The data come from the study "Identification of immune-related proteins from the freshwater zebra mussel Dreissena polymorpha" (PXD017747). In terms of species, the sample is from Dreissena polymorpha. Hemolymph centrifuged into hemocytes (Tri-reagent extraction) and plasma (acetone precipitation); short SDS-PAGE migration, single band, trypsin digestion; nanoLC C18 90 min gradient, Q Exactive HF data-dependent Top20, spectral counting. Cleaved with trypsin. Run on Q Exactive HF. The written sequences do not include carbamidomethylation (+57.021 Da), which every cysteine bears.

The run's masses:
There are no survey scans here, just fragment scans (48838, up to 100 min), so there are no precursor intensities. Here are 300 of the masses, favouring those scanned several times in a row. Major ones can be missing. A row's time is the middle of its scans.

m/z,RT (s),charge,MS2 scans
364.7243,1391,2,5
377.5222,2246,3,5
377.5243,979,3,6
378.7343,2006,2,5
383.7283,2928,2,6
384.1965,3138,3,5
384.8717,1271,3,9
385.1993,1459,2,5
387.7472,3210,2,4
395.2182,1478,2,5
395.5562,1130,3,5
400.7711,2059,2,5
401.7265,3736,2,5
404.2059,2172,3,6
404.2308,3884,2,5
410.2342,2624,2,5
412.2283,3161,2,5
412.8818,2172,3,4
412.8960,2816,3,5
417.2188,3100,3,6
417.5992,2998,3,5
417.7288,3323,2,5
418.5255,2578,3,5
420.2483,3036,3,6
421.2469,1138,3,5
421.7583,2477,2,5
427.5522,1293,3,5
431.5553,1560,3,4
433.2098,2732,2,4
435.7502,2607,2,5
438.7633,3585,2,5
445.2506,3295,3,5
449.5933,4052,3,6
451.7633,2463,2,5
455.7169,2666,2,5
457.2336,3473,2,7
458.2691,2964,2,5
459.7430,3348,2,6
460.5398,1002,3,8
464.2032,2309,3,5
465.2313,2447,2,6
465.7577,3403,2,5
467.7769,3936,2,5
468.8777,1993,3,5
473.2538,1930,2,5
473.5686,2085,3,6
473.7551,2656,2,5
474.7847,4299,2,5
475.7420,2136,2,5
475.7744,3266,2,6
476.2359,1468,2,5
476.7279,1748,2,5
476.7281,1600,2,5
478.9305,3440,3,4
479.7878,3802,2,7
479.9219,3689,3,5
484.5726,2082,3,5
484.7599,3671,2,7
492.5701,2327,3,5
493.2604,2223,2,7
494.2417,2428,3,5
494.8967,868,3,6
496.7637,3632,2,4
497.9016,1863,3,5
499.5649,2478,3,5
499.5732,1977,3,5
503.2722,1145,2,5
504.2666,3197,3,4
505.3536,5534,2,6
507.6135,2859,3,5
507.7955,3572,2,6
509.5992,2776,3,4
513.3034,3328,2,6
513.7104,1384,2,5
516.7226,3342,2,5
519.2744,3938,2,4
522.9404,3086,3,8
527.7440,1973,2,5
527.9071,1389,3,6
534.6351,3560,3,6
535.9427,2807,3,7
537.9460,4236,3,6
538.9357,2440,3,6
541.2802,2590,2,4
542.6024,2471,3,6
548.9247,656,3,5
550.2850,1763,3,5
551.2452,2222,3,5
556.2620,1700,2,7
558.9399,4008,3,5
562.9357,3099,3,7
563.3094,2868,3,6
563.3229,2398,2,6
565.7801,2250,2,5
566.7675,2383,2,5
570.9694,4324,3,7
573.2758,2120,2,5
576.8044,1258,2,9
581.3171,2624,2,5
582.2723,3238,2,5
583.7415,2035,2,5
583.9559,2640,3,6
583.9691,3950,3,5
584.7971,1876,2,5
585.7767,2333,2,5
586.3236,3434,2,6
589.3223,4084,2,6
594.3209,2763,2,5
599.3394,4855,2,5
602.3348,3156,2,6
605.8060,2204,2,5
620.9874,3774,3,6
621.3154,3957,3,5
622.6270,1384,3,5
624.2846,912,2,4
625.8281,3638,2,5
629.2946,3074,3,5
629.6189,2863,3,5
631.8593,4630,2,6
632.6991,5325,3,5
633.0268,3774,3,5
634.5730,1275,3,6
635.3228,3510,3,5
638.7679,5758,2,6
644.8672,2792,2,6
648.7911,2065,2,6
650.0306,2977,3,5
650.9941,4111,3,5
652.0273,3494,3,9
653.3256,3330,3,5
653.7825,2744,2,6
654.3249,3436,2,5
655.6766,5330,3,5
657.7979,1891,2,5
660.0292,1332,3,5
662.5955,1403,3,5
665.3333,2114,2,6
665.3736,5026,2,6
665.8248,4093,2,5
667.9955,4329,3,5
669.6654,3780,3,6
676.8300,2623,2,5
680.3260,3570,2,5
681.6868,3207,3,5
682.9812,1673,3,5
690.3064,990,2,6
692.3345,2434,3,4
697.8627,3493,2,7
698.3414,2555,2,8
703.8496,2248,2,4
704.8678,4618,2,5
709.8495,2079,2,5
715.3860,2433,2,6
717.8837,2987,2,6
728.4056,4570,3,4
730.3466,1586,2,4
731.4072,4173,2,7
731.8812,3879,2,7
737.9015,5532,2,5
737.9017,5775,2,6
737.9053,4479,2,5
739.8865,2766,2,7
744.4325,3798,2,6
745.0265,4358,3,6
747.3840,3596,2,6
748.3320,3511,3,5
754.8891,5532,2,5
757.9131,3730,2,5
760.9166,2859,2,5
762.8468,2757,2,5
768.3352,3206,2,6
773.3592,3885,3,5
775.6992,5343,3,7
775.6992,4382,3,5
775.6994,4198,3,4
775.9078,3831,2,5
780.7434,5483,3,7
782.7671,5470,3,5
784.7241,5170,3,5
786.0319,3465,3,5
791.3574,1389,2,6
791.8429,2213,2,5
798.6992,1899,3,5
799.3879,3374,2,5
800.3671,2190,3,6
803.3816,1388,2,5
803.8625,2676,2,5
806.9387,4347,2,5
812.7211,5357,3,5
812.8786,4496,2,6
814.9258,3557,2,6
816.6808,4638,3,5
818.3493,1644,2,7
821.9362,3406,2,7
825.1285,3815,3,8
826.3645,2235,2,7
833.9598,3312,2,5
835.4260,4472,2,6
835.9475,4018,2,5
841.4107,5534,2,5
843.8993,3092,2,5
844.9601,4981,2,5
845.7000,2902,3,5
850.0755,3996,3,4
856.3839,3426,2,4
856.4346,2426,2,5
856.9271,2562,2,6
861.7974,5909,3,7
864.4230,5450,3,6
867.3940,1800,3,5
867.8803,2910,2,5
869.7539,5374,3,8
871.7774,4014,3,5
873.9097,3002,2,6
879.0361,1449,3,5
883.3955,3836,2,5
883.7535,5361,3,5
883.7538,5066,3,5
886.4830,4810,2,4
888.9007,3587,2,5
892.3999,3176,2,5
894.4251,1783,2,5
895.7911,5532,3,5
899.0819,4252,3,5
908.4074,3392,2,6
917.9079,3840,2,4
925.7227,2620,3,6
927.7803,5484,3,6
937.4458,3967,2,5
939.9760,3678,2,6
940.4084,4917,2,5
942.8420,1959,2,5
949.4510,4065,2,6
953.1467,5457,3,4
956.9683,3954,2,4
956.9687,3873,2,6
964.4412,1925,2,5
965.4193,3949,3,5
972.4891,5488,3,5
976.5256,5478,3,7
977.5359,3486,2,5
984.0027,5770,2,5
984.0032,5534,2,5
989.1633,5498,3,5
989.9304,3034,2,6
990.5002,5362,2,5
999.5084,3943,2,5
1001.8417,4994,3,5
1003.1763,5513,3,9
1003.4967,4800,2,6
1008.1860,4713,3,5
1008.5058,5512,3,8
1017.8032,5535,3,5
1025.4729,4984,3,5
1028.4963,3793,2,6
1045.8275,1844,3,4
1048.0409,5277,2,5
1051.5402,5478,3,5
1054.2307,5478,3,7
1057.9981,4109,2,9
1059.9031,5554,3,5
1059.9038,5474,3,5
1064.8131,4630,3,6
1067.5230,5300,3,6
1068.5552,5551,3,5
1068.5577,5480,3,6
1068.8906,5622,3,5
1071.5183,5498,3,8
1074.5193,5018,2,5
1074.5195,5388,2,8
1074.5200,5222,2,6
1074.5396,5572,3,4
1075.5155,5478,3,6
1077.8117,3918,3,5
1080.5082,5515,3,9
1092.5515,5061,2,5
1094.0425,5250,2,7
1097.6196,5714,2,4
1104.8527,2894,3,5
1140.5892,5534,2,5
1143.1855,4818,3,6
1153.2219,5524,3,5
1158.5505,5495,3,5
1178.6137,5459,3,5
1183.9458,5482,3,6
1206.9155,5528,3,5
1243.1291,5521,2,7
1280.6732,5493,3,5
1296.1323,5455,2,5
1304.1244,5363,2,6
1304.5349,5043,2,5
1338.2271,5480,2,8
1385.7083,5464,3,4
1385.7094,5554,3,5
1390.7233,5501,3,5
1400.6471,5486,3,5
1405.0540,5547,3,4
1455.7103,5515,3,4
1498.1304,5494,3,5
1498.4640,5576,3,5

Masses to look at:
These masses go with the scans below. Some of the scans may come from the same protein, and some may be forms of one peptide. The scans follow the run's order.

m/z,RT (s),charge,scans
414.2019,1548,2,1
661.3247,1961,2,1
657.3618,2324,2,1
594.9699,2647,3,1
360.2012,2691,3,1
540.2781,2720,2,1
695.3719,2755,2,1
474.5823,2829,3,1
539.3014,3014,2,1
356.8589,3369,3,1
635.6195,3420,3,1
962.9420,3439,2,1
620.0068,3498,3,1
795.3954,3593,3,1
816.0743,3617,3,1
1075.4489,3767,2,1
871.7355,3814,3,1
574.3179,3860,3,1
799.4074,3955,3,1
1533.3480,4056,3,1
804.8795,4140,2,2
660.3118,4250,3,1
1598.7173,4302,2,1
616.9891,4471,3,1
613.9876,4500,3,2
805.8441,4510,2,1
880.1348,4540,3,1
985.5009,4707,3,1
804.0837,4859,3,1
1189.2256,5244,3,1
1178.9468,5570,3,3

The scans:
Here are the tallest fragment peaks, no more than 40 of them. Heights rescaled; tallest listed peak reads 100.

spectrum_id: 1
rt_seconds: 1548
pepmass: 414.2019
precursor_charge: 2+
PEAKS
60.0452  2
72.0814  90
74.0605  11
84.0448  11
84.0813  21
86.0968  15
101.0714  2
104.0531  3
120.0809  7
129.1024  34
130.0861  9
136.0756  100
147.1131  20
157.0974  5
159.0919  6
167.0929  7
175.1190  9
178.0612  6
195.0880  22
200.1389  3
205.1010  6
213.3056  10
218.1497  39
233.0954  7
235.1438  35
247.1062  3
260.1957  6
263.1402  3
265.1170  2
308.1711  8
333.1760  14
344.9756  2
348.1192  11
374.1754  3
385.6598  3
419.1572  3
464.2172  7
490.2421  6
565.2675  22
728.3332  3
Ions assigned: 136.08 Y immonium, 72.08 V immonium, 218.15 y2, 235.14 a2, 129.10 y1-H2O, 565.27 y5, 84.08 K-NH3 immonium, 147.11 y1, 333.18 y3, 74.06 T immonium, 130.09 y1-NH3, 464.22 y4, 233.10 int TM, 205.10 int TM-CO, 263.14 b2, 200.14 y2-H2O, 419.16 int TMDA, 104.05 M immonium, 728.33 y6, 247.11 int YT-H2O, 265.12 int YT
Proposed peptides:
- VYTMDAK, probability 99%

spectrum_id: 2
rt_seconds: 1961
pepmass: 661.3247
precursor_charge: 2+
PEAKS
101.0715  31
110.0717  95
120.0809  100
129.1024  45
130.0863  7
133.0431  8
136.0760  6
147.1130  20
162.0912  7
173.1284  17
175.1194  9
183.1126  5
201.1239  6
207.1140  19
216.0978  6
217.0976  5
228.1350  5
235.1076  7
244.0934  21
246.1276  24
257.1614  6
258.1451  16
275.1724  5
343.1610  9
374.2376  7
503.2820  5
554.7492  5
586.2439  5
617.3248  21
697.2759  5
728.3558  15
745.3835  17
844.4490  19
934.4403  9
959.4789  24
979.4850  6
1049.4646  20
Ions assigned: 120.08 F immonium, 129.10 y1-H2O, 101.07 Q immonium, 959.48 y8, 244.09 int QD, 617.32 y5, 147.11 y1, 844.45 y7, 207.11 a2, 745.38 y6, 258.15 y2-NH3, 728.36 y6-NH3, 343.16 int QDV, 374.24 y3, 130.09 y1-NH3, 235.11 b2, 257.16 y2-H2O, 216.10 int SQ, 228.14 int VQ, 503.28 y4, 275.17 y2, 217.10 b2-H2O
Proposed peptides:
- FSQDVQNEVQK, probability 99%

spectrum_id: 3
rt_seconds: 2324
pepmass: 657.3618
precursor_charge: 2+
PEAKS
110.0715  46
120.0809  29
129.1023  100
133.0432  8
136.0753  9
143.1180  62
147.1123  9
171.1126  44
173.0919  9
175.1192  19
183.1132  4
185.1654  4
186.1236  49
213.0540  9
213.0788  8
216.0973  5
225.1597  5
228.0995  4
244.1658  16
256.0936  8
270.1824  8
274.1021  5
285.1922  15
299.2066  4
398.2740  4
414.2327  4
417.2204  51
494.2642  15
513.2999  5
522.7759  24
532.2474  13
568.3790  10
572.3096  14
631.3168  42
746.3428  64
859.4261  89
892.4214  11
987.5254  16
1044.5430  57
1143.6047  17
Ions assigned: 859.43 y8, 746.34 y7, 143.12 a2, 1044.54 y10, 417.22 y4, 186.12 int GK, 171.11 b2, 631.32 y6, 522.78 y10(2+), 175.12 y1, 1143.60 y11, 987.53 y9, 494.26 y9(2+), 285.19 int VGK, 572.31 y11(2+), 532.25 y5, 568.38 b6, 270.18 b3, 414.23 int GKLD, 398.27 int IVGK, 299.21 int GKL
Proposed peptides:
- GIVGKLDVDNGAR, probability 99%

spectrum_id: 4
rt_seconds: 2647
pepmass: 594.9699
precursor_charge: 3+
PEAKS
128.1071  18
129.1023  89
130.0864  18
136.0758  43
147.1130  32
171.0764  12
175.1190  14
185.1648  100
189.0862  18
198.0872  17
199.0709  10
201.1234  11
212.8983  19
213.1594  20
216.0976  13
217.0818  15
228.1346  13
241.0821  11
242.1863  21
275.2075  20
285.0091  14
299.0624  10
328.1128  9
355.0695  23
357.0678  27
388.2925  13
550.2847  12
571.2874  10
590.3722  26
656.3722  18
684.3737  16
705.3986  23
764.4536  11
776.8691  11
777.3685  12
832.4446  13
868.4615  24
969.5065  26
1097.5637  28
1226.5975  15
Ions assigned: 185.16 a2, 129.10 y1-H2O, 136.08 Y immonium, 147.11 y1, 1097.56 y10, 969.51 y8, 590.37 y5, 868.46 y7, 705.40 y6, 242.19 int LK, 213.16 b2, 275.21 y2, 130.09 y1-NH3, 189.09 int SE-CO, 198.09 int QS-H2O, 1226.60 y11, 217.08 int SE, 216.10 int QS, 228.13 int VQ, 388.29 y3, 777.37 y14-NH3(2+), 776.87 y14-H2O(2+), 199.07 int SE-H2O
Proposed peptides:
- IVQSEEGATYDAMLKK, probability 99%

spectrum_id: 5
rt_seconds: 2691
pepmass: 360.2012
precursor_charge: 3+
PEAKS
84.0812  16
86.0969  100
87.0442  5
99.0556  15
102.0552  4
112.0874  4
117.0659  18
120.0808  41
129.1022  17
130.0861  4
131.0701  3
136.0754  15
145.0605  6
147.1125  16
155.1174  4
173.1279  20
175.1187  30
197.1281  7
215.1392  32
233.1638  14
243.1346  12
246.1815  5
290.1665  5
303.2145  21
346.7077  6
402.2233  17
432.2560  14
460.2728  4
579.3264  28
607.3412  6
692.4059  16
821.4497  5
Ions assigned: 86.10 L/I immonium, 120.08 F immonium, 215.14 int LE-CO, 175.12 y1, 579.33 y4, 303.21 y2, 117.07 a2, 402.22 y6-H2O(2+), 692.41 y5, 84.08 K-NH3 immonium, 432.26 y3, 243.13 int LE, 346.71 y5(2+), 145.06 b2, 290.17 y4(2+), 821.45 y6, 102.06 E immonium, 112.09 R-NH3 immonium
Proposed peptides:
- GSLELFEKR, probability 99%

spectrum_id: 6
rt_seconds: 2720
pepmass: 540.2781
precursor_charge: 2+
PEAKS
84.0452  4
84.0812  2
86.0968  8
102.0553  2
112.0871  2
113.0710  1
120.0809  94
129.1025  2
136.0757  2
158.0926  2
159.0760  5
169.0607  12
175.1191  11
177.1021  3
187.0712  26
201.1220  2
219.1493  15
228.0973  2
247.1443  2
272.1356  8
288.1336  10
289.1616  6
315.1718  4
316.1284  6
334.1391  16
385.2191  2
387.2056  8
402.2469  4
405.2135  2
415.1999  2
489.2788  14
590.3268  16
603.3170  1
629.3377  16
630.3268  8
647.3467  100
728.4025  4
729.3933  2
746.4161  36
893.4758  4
Ions assigned: 647.35 y6, 120.08 F immonium, 746.42 y7, 187.07 b2, 590.33 y5, 334.14 b3, 629.34 y6-H2O, 219.15 int FV-CO, 489.28 y4, 169.06 b2-H2O, 175.12 y1, 630.33 y6-NH3, 272.14 y2-NH3, 86.10 L/I immonium, 316.13 b3-H2O, 289.16 y2, 159.08 a2, 315.17 y6-H2O(2+), 728.40 y7-H2O, 402.25 y3, 84.05 E-H2O immonium, 893.48 y8, 158.09 y1-NH3, 247.14 int FV, 415.20 b4-H2O, 102.06 a1, 729.39 y7-NH3, 201.12 int SL, 385.22 y3-NH3, 405.21 int FVGT, 112.09 R-NH3 immonium
Proposed peptides:
- EGFVGTSLNR, probability 99%

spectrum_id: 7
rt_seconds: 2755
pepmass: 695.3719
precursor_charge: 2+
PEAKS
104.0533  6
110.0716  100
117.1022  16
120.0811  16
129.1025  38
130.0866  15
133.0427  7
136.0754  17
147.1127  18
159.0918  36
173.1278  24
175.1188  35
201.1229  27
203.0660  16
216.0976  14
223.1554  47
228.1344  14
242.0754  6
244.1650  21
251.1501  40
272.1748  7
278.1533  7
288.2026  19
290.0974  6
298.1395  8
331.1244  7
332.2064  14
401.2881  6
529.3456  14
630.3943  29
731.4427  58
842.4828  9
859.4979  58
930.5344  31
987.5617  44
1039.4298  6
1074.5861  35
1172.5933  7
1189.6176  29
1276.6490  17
Ions assigned: 731.44 y6, 859.50 y7, 987.56 y9, 175.12 y1, 1074.59 y10, 930.53 y8, 1189.62 y11, 630.39 y5, 201.12 b2, 173.13 a2, 288.20 y2, 1276.65 y12, 203.07 int SD, 529.35 y4, 216.10 int SGA, 842.48 y7-NH3, 298.14 b3-H2O, 331.12 int DSGA, 1172.59 y11-NH3, 401.29 y3, 290.10 int SDS
Proposed peptides:
- LSDSGAQTTQLLR, probability 99%

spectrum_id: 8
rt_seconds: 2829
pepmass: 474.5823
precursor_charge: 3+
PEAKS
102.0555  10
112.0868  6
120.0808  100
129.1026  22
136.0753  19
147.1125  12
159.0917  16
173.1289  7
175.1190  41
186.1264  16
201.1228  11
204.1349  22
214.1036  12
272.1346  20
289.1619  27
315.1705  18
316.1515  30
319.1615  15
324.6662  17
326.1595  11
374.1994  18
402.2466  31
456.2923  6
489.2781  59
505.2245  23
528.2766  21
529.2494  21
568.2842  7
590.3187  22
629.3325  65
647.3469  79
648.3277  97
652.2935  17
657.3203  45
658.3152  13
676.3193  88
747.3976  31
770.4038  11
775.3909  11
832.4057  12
Against scan 6, this peptide measures about 342.18 Da heavier. Shared peaks include that scan's y1, y2, y3, y4 and y6. Shifted by that mass: scan 6's b2 to 529.25 (b4 here), b3 to 676.32 (b5 here).
Ions assigned: 120.08 F immonium, 648.33 a5, 676.32 b5, 647.35 y6, 629.33 y6-H2O, 489.28 y4, 175.12 y1, 747.40 a6, 402.25 y3, 289.16 y2, 529.25 b4, 272.13 y2-NH3, 315.17 y6-H2O(2+), 159.09 W immonium, 658.32 b5-H2O, 832.41 b7, 201.12 int SL, 775.39 b6, 326.16 b2-NH3, 102.06 E immonium, 173.13 int SL-CO, 112.09 R-NH3 immonium
Proposed peptides:
- WREGFVGTSLNR, probability 99%
Looks chimeric with: RIEEELFADDGK (3+, m/z 474.57): 147.11 y1, 204.13 y2, 319.16 y3, 505.22 y5, 528.28 b4, 652.29 y6, 657.32 b5, 770.40 b6

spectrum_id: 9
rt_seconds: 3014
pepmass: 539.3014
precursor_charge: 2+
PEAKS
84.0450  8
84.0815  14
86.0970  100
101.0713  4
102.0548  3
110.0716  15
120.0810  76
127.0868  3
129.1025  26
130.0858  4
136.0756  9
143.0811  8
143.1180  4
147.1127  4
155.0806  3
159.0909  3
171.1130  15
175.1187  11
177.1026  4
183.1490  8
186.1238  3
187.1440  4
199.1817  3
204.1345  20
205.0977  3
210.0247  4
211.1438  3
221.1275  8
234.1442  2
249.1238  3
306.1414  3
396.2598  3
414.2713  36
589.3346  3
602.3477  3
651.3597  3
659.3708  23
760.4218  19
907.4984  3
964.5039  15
Ions assigned: 86.10 L/I immonium, 120.08 F immonium, 414.27 y4, 129.10 y1-H2O, 659.37 y7, 204.13 y2, 760.42 y8, 171.11 b2, 964.50 y10, 84.08 K-NH3 immonium, 183.15 int PI-CO, 221.13 int FT-CO, 147.11 y1, 143.12 a2, 130.09 y1-NH3, 177.10 int GF-CO, 211.14 int PI, 602.35 y6, 249.12 int FT, 186.12 y2-H2O, 205.10 int GF, 396.26 y4-H2O, 907.50 y9
Proposed peptides:
- IGFTGSTPIGK, probability 99%

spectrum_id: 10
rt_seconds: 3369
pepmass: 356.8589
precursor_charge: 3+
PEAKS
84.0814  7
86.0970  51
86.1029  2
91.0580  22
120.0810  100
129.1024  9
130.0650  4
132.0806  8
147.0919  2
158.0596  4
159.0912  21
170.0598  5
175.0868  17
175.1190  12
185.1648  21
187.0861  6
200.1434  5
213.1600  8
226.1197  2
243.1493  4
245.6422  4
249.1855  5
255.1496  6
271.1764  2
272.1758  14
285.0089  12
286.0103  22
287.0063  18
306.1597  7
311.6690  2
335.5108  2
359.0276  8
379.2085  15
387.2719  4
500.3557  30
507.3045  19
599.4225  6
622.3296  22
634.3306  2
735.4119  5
Ions assigned: 120.08 F immonium, 86.10 L/I immonium, 622.33 y5, 159.09 W immonium, 507.30 y4, 379.21 y3, 175.12 y1, 306.16 a2, 84.08 K-NH3 immonium, 735.41 y6, 245.64 y4-NH3(2+), 311.67 y5(2+)
Proposed peptides:
- FWIDKGFR, probability 98%

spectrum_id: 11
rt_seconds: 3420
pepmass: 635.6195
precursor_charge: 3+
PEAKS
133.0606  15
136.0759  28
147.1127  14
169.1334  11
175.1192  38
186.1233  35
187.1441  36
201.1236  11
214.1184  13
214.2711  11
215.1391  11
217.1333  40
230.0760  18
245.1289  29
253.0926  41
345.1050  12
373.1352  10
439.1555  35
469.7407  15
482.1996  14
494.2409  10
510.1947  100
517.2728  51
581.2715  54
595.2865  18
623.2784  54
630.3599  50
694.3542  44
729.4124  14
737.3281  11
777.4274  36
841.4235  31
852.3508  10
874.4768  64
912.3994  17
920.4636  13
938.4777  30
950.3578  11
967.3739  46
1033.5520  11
Ions assigned: 510.19 b5, 874.48 y8-CH4SO, 581.27 y5, 623.28 b6, 517.27 y5-CH4SO, 630.36 y6-CH4SO, 967.37 b9, 694.35 y6, 253.09 b2, 217.13 int PF-CO, 175.12 y1, 777.43 y7-CH4SO, 439.16 b4, 841.42 y7, 938.48 y8, 245.13 int PF, 230.08 int ND, 595.29 a6, 469.74 y8(2+), 482.20 a5, 920.46 y8-H2O, 345.11 int NDD, 950.36 b9-NH3, 737.33 b7, 201.12 int LS, 494.24 y4, 852.35 b8, 373.14 int DADA
Proposed peptides:
- HDADAINDDPFLSM(ox)TAR, probability 99%

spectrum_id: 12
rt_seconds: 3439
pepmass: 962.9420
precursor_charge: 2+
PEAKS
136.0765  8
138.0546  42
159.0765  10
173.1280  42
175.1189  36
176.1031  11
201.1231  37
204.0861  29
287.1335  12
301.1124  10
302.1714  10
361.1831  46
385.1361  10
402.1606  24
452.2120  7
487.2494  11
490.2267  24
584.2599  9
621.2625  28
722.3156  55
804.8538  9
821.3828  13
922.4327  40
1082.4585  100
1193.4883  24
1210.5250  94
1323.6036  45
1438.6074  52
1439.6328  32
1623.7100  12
Ions assigned: 1082.46 y9, 1210.53 y10, 722.32 y6, 361.18 y3, 1323.60 y11, 173.13 a2, 922.43 y8, 201.12 b2, 175.12 y1, 621.26 y5, 1193.49 y10-NH3, 490.23 y4, 402.16 int TGQD, 821.38 y7, 287.13 y2-NH3, 1623.71 y14, 487.25 b5, 301.11 int GQD, 302.17 b3, 159.08 int TG, 584.26 b6-H2O
Proposed peptides:
- SLTGQDLQCTVTMEGER, probability 99%

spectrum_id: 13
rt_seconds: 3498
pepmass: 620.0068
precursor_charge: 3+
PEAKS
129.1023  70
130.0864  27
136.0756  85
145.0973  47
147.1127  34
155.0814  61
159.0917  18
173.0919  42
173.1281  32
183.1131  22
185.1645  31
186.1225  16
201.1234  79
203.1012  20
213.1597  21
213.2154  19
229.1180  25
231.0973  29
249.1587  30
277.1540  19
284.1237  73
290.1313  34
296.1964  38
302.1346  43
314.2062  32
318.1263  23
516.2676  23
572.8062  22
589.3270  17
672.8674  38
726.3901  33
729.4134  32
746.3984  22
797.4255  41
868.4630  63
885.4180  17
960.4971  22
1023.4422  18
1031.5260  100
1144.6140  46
Ions assigned: 1031.53 y9, 136.08 Y immonium, 201.12 int LS, 284.12 b3-H2O, 129.10 y1-H2O, 868.46 y8, 155.08 b2-H2O, 145.10 a2, 1144.61 y10, 302.13 b3, 173.09 b2, 797.43 y7, 296.20 int LSL-H2O, 672.87 y12(2+), 147.11 y1, 726.39 y6, 173.13 int LS-CO, 314.21 int LSL, 729.41 y13(2+), 185.16 int VL-CO, 249.16 int LY-CO, 231.10 int TE, 130.09 y1-NH3, 229.12 int EV, 516.27 y9(2+), 183.11 int LS-H2O, 572.81 y10(2+), 213.16 int VL, 203.10 int TE-CO, 277.15 int LY, 589.33 y5, 186.12 int GK
Proposed peptides:
- ATEVLSLLYAAHQEGKK, probability 99%

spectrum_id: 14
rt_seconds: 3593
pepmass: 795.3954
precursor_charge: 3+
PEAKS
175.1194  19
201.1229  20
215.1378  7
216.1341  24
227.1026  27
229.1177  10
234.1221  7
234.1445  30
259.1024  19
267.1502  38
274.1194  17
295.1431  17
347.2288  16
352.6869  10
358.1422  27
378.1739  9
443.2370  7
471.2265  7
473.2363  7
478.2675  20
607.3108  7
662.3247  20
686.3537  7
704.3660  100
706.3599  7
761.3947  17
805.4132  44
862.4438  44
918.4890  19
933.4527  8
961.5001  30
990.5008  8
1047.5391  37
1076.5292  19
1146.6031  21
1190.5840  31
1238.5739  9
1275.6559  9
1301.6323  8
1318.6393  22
Ions assigned: 704.37 y6, 805.41 y7, 1047.54 y9, 234.14 y2, 358.14 int PEM, 227.10 int PE, 216.13 y2-H2O, 1146.60 y10, 478.27 y4, 201.12 int IS, 259.10 b3, 918.49 y8, 347.23 y3, 352.69 y6(2+), 229.12 int EV, 1275.66 y11, 1238.57 b12, 471.23 int PEMI, 686.35 y6-H2O, 607.31 y5, 215.14 int LT, 473.24 int SKQE
Proposed peptides:
- GSNFSSSVSKQEVELTPEMISK, probability 99%

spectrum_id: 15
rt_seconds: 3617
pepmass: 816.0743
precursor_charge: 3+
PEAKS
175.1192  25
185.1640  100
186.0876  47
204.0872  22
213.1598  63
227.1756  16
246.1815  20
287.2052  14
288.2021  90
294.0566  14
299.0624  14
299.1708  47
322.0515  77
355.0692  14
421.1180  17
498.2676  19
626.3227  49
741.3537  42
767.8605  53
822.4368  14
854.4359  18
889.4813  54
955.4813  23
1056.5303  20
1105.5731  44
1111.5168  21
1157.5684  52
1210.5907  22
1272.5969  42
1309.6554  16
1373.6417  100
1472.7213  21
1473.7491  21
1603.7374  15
Ions assigned: 1373.64 y12, 185.16 a2, 213.16 b2, 1157.57 y10, 626.32 y5, 186.09 int GQ, 299.17 int LGQ, 1272.60 y11, 741.35 y6, 955.48 y8, 1473.75 b15-H2O, 1472.72 y13, 246.18 y2, 1056.53 y9, 498.27 y4, 854.44 y7, 1603.74 y14
Proposed peptides:
- VLGQLSSGTMVTDTTTLDQHDVK, probability 99%

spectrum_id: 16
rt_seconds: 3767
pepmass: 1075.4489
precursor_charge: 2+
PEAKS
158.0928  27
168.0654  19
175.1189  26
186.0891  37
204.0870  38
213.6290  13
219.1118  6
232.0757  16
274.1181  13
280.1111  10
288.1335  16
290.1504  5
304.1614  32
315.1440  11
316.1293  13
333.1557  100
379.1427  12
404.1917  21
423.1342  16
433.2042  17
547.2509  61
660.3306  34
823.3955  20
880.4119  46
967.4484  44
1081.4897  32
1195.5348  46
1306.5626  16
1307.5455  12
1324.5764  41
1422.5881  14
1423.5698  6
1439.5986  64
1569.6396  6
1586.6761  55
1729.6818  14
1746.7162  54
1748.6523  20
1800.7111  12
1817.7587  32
Ions assigned: 333.16 b3, 1439.60 y12, 547.25 y4, 1586.68 y13, 1746.72 y14, 880.41 y7, 1195.53 y10, 967.45 y8, 1324.58 y11, 186.09 b2, 660.33 y5, 304.16 y2, 1081.49 y9, 158.09 a2, 175.12 y1, 404.19 b4, 823.40 y6, 433.20 y3, 1306.56 y11-H2O, 423.13 int CFD, 232.08 int AC, 1729.68 y14-NH3, 1422.59 y12-NH3, 316.13 b3-NH3, 379.14 int FAC, 1800.71 y15-NH3, 1307.55 y11-NH3, 315.14 b3-H2O, 1569.64 y13-NH3, 219.11 int AF, 290.15 int AFA
Proposed peptides:
- NAFACFDENNSGYINEER, probability 99%

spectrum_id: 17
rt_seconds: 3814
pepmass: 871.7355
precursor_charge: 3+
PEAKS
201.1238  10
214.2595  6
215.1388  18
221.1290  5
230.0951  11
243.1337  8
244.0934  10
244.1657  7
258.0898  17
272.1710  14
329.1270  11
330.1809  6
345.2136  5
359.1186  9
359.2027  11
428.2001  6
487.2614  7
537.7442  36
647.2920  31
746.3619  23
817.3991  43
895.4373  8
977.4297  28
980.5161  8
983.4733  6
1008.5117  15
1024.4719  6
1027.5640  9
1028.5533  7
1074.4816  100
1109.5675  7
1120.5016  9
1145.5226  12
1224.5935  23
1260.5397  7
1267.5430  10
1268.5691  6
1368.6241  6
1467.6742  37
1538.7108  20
Ions assigned: no ion series assigned
Proposed peptides: unknown

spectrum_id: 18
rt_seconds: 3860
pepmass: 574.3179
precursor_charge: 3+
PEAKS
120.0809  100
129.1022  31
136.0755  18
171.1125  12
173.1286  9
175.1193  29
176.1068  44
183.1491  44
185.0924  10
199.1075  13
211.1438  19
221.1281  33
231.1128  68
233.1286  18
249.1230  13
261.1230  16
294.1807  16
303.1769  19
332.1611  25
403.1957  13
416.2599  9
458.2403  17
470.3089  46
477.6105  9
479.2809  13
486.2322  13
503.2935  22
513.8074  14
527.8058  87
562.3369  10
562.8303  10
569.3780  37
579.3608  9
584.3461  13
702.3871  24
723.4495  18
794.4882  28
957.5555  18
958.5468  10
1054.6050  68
Ions assigned: 120.08 F immonium, 527.81 y9(2+), 1054.61 y9, 175.12 y1, 136.08 Y immonium, 957.56 y8, 294.18 y5(2+), 479.28 y8(2+), 584.35 y10(2+)
Proposed peptides:
- SFYRLPQEIIEVAR, probability 90%

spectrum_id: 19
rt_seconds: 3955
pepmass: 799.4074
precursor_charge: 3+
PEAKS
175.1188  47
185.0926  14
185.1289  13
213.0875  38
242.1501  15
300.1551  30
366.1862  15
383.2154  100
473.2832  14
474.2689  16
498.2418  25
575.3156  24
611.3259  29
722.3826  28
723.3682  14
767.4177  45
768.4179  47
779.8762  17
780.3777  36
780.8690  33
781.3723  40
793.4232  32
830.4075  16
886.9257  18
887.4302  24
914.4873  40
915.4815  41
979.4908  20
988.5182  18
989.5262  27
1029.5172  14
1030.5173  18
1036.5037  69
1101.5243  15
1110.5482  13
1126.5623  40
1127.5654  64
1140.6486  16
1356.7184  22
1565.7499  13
Ions assigned: 1036.50 y10, 175.12 y1, 793.42 y7, 300.16 b3, 722.38 y6, 989.53 b10, 575.32 y5, 979.49 y9, 474.27 y4, 185.13 b2, 1565.75 y17
Proposed peptides:
- IADAPILHSATGGGVGGEAFTAVER, probability 90%

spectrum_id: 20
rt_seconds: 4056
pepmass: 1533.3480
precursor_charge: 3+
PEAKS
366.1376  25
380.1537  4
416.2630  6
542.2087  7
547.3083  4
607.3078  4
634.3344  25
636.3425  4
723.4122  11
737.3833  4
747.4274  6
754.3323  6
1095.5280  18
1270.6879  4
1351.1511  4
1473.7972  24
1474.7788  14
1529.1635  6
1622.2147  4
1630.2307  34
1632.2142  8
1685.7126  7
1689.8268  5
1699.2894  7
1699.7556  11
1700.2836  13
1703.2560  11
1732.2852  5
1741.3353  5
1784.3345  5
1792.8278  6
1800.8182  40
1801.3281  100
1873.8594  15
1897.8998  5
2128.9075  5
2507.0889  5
Ions assigned: no ion series assigned
Proposed peptides: no confident match

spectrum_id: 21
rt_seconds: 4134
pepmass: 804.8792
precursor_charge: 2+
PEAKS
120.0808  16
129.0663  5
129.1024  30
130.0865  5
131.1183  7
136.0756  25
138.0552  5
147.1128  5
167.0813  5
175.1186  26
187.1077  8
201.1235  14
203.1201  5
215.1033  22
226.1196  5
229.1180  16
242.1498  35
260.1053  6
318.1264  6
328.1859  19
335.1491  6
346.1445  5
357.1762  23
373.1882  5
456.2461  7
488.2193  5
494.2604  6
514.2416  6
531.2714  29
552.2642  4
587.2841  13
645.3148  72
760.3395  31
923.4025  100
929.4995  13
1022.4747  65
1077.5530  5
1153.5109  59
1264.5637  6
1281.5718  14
Ions assigned: 923.40 y7, 645.31 y5, 1022.47 y8, 1153.51 y9, 242.15 int LQ, 760.34 y6, 531.27 y4, 175.12 y1, 136.08 Y immonium, 357.18 int DLQ, 215.10 b2, 328.19 b3, 229.12 int DL, 1281.57 y10, 201.12 int DL-CO, 587.28 b5, 187.11 a2, 456.25 b4, 318.13 y2-NH3, 260.11 int QM, 514.24 y4-NH3, 335.15 y2, 373.19 int LQM, 488.22 int DLQM
Proposed peptides:
- VDLQMVYDNPVCR, probability 99%

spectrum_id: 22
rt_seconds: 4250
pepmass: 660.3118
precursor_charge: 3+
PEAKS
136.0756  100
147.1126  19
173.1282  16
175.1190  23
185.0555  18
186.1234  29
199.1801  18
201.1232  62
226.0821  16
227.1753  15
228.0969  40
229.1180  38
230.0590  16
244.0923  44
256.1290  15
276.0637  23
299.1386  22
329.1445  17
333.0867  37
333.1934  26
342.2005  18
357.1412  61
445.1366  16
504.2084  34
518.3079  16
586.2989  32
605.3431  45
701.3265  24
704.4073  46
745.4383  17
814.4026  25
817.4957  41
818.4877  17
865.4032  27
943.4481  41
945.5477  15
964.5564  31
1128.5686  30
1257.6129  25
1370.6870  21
Ions assigned: 136.08 Y immonium, 943.45 y7, 333.09 b3, 586.30 y4, 1128.57 y9, 814.40 y6, 1257.61 y10, 701.33 y5, 175.12 y1, 276.06 b2, 1370.69 y11
Proposed peptides:
- CDGYILEGKELDFYTR, probability 99%

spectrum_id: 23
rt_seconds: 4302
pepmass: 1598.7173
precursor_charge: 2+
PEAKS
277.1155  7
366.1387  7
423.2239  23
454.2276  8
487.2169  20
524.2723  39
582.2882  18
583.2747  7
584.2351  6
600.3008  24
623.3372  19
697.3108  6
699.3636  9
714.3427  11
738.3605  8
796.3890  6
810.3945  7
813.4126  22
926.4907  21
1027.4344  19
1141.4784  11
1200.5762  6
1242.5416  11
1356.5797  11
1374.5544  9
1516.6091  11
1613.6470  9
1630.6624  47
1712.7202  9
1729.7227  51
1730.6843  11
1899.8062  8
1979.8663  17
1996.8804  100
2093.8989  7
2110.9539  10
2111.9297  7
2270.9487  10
Ions assigned: 1996.88 y17, 1729.72 y14, 1630.66 y13, 524.27 y4, 600.30 b6, 423.22 y3, 813.41 b8, 926.49 b9, 1027.43 y8, 623.34 y5, 582.29 b6-H2O, 1979.87 y17-NH3, 1356.58 y11, 1242.54 y10, 1141.48 y9, 1516.61 y12, 2110.95 y18, 2270.95 y19, 699.36 b7, 1613.65 y13-NH3, 1712.72 y14-NH3, 1899.81 y16, 738.36 y6, 454.23 b5-H2O, 583.27 b6-NH3, 2093.90 y18-NH3, 1200.58 b11, 796.39 b8-NH3
Proposed peptides:
- VLSGDQVNLCNPGIVNCNTNCEDVTFEK, probability 99%

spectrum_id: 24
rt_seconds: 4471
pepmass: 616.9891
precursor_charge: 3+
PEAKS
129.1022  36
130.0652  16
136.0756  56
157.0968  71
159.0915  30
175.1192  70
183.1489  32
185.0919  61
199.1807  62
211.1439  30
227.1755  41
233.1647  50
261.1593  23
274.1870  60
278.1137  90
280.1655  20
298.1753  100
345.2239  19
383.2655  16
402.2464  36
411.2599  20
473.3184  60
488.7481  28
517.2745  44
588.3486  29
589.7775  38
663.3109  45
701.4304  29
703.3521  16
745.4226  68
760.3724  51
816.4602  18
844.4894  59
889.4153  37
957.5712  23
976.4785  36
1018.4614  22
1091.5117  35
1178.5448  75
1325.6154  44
Ions assigned: 298.18 b3, 1178.54 y10, 157.10 a2, 175.12 y1, 199.18 int LI-CO, 185.09 b2, 473.32 y4, 274.19 y2, 233.16 int IF-CO, 663.31 y11(2+), 1325.62 y11, 227.18 int LI, 589.78 y10(2+), 976.48 y8, 1091.51 y9, 183.15 int PL-CO, 211.14 int PL, 701.43 y6, 588.35 y5, 488.75 y8(2+), 261.16 int IF, 411.26 b4, 280.17 b3-H2O, 345.22 y3, 816.46 y7, 383.27 a4
Proposed peptides:
- SPLIIFSDCDLDKAVR, probability 99%
Looks chimeric with: FNEAEQIEEGWDNIR (3+, m/z 617.28): 402.25 y3, 517.27 y4, 703.35 y5, 760.37 y6, 889.42 y7, 1018.46 y8

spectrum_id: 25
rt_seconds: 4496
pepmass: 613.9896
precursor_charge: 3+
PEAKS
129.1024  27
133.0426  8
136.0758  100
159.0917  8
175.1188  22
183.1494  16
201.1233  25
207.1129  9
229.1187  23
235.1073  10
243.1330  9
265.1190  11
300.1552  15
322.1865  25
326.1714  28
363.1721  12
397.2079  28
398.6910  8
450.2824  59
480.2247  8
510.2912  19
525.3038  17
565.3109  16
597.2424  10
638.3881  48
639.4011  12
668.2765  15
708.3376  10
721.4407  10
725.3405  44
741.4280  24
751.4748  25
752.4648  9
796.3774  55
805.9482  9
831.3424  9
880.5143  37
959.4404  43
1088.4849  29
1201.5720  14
Ions assigned: 136.08 Y immonium, 796.38 y6, 959.44 y7, 1088.48 y8, 175.12 y1, 752.46 b7, 398.69 y6(2+), 480.22 y7(2+)
Proposed peptides:
- KLPVSVQEYNTM(ox)MKR, probability 35%
- KLPVSVQEYNTMM(ox)KR, probability 30%
These differ only in where the modification sits.

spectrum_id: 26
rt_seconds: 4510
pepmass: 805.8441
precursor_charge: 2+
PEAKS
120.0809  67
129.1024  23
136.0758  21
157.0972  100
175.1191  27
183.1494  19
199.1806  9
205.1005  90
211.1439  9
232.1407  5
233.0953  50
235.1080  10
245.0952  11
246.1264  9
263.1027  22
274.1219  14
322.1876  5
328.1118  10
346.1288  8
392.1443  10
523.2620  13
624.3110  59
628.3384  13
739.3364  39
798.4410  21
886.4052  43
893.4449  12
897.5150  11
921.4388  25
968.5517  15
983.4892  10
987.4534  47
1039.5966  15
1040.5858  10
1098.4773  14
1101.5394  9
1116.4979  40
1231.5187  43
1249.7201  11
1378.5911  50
Ions assigned: 205.10 a2, 120.08 F immonium, 624.31 y5, 1378.59 y11, 233.10 b2, 987.45 y8, 1231.52 y10, 886.41 y7, 1116.50 y9, 739.34 y6, 175.12 y1, 263.10 int FD, 1098.48 y9-H2O, 523.26 y4, 235.11 int FD-CO, 392.14 int FDE, 322.19 y2
Proposed peptides:
- TMFDETFDTSNFR, probability 99%

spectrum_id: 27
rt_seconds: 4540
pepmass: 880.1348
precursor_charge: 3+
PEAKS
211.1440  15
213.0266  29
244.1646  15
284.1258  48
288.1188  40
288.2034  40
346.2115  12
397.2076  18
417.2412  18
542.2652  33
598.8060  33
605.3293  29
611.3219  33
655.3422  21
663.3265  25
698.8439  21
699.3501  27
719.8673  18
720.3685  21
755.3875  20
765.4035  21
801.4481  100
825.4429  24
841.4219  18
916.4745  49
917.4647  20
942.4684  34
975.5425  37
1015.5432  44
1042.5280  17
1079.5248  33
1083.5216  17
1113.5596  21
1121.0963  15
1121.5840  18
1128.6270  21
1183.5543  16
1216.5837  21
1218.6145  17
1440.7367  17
Ions assigned: 801.45 y8, 916.47 y9, 284.13 int PAD, 1015.54 y10, 598.81 b11(2+), 605.33 y6, 720.37 b7-NH3, 655.34 b12(2+), 1128.63 y11, 755.39 b14(2+), 417.24 y4, 719.87 b13(2+), 397.21 b4, 1121.10 y21(2+), 211.14 b2, 346.21 y3
Proposed peptides:
- IPADPSRPSFQIEAIVDPVSTAAQK selected as M+1, probability 99%

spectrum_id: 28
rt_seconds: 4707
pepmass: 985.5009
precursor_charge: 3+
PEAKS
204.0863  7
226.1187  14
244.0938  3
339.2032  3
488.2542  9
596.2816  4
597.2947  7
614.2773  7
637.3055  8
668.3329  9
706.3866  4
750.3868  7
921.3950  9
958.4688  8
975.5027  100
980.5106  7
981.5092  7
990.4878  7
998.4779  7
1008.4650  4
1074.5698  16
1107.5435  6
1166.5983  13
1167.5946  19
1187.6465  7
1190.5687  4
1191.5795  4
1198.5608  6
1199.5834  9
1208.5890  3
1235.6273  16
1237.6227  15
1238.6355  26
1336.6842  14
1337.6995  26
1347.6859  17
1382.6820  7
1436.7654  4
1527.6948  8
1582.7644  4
Ions assigned: 975.50 y8, 1347.69 y11, 1074.57 y9, 226.12 int PQ, 488.25 y8(2+), 958.47 y8-NH3, 637.31 y5, 1382.68 y25-NH3(2+), 1187.65 y10, 750.39 y6, 1191.58 b12-H2O iso1, 1008.47 b10, 596.28 b12-NH3(2+), 1190.57 b12-H2O, 339.20 int PQL, 1208.59 b12
Proposed peptides:
- TAGKYSVGDEVTIADVCLVPQLYNANR selected as M+1, probability 90%

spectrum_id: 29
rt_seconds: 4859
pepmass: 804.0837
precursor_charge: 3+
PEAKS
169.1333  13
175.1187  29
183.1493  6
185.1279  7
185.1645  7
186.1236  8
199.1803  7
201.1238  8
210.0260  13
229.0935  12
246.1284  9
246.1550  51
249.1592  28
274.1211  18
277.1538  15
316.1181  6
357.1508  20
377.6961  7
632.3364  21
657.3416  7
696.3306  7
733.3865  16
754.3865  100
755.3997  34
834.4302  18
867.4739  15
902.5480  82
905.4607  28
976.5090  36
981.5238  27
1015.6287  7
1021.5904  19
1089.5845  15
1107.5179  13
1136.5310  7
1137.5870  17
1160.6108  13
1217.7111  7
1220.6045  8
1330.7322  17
Ions assigned: 246.16 y2, 976.51 y10, 175.12 y1, 905.46 y9, 632.34 y6, 357.15 b3, 834.43 y8, 733.39 y7, 1089.58 y11, 1160.61 y12, 229.09 b2, 1136.53 b12, 696.33 b6
Proposed peptides:
- NNQPLEGPSAGALAIAATTSLADAR selected as M+1, probability 99%

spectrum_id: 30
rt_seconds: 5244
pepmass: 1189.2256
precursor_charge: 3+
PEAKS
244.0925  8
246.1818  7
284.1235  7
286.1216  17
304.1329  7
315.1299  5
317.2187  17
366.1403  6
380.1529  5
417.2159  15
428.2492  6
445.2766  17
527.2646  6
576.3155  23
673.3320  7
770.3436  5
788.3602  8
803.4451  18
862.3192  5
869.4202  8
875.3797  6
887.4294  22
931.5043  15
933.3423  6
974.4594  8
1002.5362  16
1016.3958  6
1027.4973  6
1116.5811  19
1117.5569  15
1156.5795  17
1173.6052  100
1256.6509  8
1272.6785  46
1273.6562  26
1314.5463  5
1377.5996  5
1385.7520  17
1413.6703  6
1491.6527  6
Ions assigned: no ion series assigned
Proposed peptides: unidentified

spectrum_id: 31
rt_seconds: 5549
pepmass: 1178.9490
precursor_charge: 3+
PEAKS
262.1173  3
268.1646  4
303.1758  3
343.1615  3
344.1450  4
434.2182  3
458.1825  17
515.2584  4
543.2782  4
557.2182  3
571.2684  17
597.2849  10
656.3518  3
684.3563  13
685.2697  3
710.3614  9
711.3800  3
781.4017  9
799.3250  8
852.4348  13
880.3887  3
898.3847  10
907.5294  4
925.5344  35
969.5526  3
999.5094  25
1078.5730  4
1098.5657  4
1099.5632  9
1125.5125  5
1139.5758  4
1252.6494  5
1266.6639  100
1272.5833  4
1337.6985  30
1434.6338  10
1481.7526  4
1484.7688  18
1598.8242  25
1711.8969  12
Ions assigned: no ion series assigned
Proposed peptides: unassigned
Part of the spectrum fits: NIDDLIKIPDGTGEQNVLNFAPAVFAALYMQR (3+, m/z 1178.62): 303.18 y2, 343.16 b3, 434.22 y3, 571.27 b5, 597.28 y4, 684.36 b6, 710.36 y5, 781.40 y6, 852.43 y7, 925.53 b8, 999.51 y8, 1266.66 y11, 1337.70 y12, 1481.75 b14, 1484.77 y13, 1598.82 y14, 1711.90 y15

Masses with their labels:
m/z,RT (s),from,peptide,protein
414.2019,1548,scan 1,VYTMDAK,Uncharacterized protein (A0A9D4K1K1)
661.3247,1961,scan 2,FSQDVQNEVQK,VWFA domain-containing protein (A0A9D4MTM5)
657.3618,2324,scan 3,GIVGKLDVDNGAR,Uncharacterized protein (A0A9D4K1K1)
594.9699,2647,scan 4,IVQSEEGATYDAMLKK,formyltetrahydrofolate dehydrogenase (A0A9D4RPE9)
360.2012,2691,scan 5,GSLELFEKR,glutathione transferase (A0A9D4MI44)
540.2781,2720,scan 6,EGFVGTSLNR,Secreted protein (A0A9D4GVC5)
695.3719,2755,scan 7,LSDSGAQTTQLLR,VWFA domain-containing protein (A0A9D4MTM5)
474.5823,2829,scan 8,WREGFVGTSLNR,Secreted protein (A0A9D4GVC5)
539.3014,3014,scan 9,IGFTGSTPIGK,formyltetrahydrofolate dehydrogenase (A0A9D4RPE9)
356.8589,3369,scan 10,FWIDKGFR,maleylacetoacetate isomerase (A0A9D4L8X0)
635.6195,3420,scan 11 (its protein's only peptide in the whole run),HDADAINDDPFLSM(ox)TAR,Uncharacterized protein (A0A9D4GRJ1) (rests on one peptide)
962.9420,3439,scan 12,SLTGQDLQCTVTMEGER,Uncharacterized protein (A0A9D4MH89)
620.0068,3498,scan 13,ATEVLSLLYAAHQEGKK,T-complex protein 1 subunit theta (A0A9D4I0I3)
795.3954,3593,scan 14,GSNFSSSVSKQEVELTPEMISK,phenylalanine--tRNA ligase (A0A9D4IIQ1)
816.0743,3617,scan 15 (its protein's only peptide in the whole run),VLGQLSSGTMVTDTTTLDQHDVK,Uncharacterized protein (A0A9D4KIT7) (rests on one peptide)
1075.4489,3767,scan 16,NAFACFDENNSGYINEER,EF-hand domain-containing protein (A0A9D3YE82)
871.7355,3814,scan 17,no label,-
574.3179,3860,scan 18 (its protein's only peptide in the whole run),SFYRLPQEIIEVAR,Uncharacterized protein (A0A9D4G8V9) (rests on one peptide)
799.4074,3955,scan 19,IADAPILHSATGGGVGGEAFTAVER,VWFA domain-containing protein (A0A9D4MTM5)
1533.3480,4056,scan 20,no label,-
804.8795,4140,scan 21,VDLQMVYDNPVCR,phenylalanine--tRNA ligase (A0A9D4IIQ1)
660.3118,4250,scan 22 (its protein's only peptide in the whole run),CDGYILEGKELDFYTR,40S ribosomal protein S8 (A0A9D4FUT1) (rests on one peptide)
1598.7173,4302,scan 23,VLSGDQVNLCNPGIVNCNTNCEDVTFEK,Secreted protein (A0A9D4GVC5)
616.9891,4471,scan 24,SPLIIFSDCDLDKAVR,formyltetrahydrofolate dehydrogenase (A0A9D4RPE9)
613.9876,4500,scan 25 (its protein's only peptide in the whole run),KLPVSVQEYNTM(ox)MKR (only a guess),"Uncharacterized protein (A0A9D4JEC7), if the peptide is right (rests on one peptide)"
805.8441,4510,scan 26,TMFDETFDTSNFR,Glycogen debranching enzyme central domain-containing protein (A0A9D4EHU5)
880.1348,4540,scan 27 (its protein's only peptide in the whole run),IPADPSRPSFQIEAIVDPVSTAAQK selected as M+1,Uncharacterized protein (A0A9D4G540) (rests on one peptide)
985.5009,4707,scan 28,TAGKYSVGDEVTIADVCLVPQLYNANR selected as M+1,maleylacetoacetate isomerase (A0A9D4L8X0)
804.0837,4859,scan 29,NNQPLEGPSAGALAIAATTSLADAR selected as M+1,VWFA domain-containing protein (A0A9D4MTM5)
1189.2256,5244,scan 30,no label,-
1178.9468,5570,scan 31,no label,-

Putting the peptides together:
- Scans 1 and 3: 2 peptides of Uncharacterized protein (DPMN_105041, A0A9D4K1K1). These scans cover residues 9-28 of its 86 residues.
- Scans 2, 7, 19 and 29: 4 peptides of VWFA domain-containing protein (DPMN_006182, A0A9D4MTM5). These scans cover residues 273-283, 304-341 and 382-406 of its 425 residues.
- Scans 4, 9 and 24: 3 peptides of formyltetrahydrofolate dehydrogenase (DPMN_000340, A0A9D4RPE9). These scans cover residues 470-485, 923-933 and 955-970 of its 1181 residues.
- Scans 6, 8 and 23: 3 peptides of Secreted protein (DPMN_123999, A0A9D4GVC5). These scans cover residues 40-51 and 95-122 of its 144 residues.
- Scans 10 and 28: 2 peptides of maleylacetoacetate isomerase (DPMN_095973, A0A9D4L8X0). These scans cover residues 134-141 and 150-176 of its 218 residues.
- Scans 14 and 21: 2 peptides of phenylalanine--tRNA ligase (DPMN_177105, A0A9D4IIQ1). These scans cover residues 10-31 and 314-326 of its 329 residues.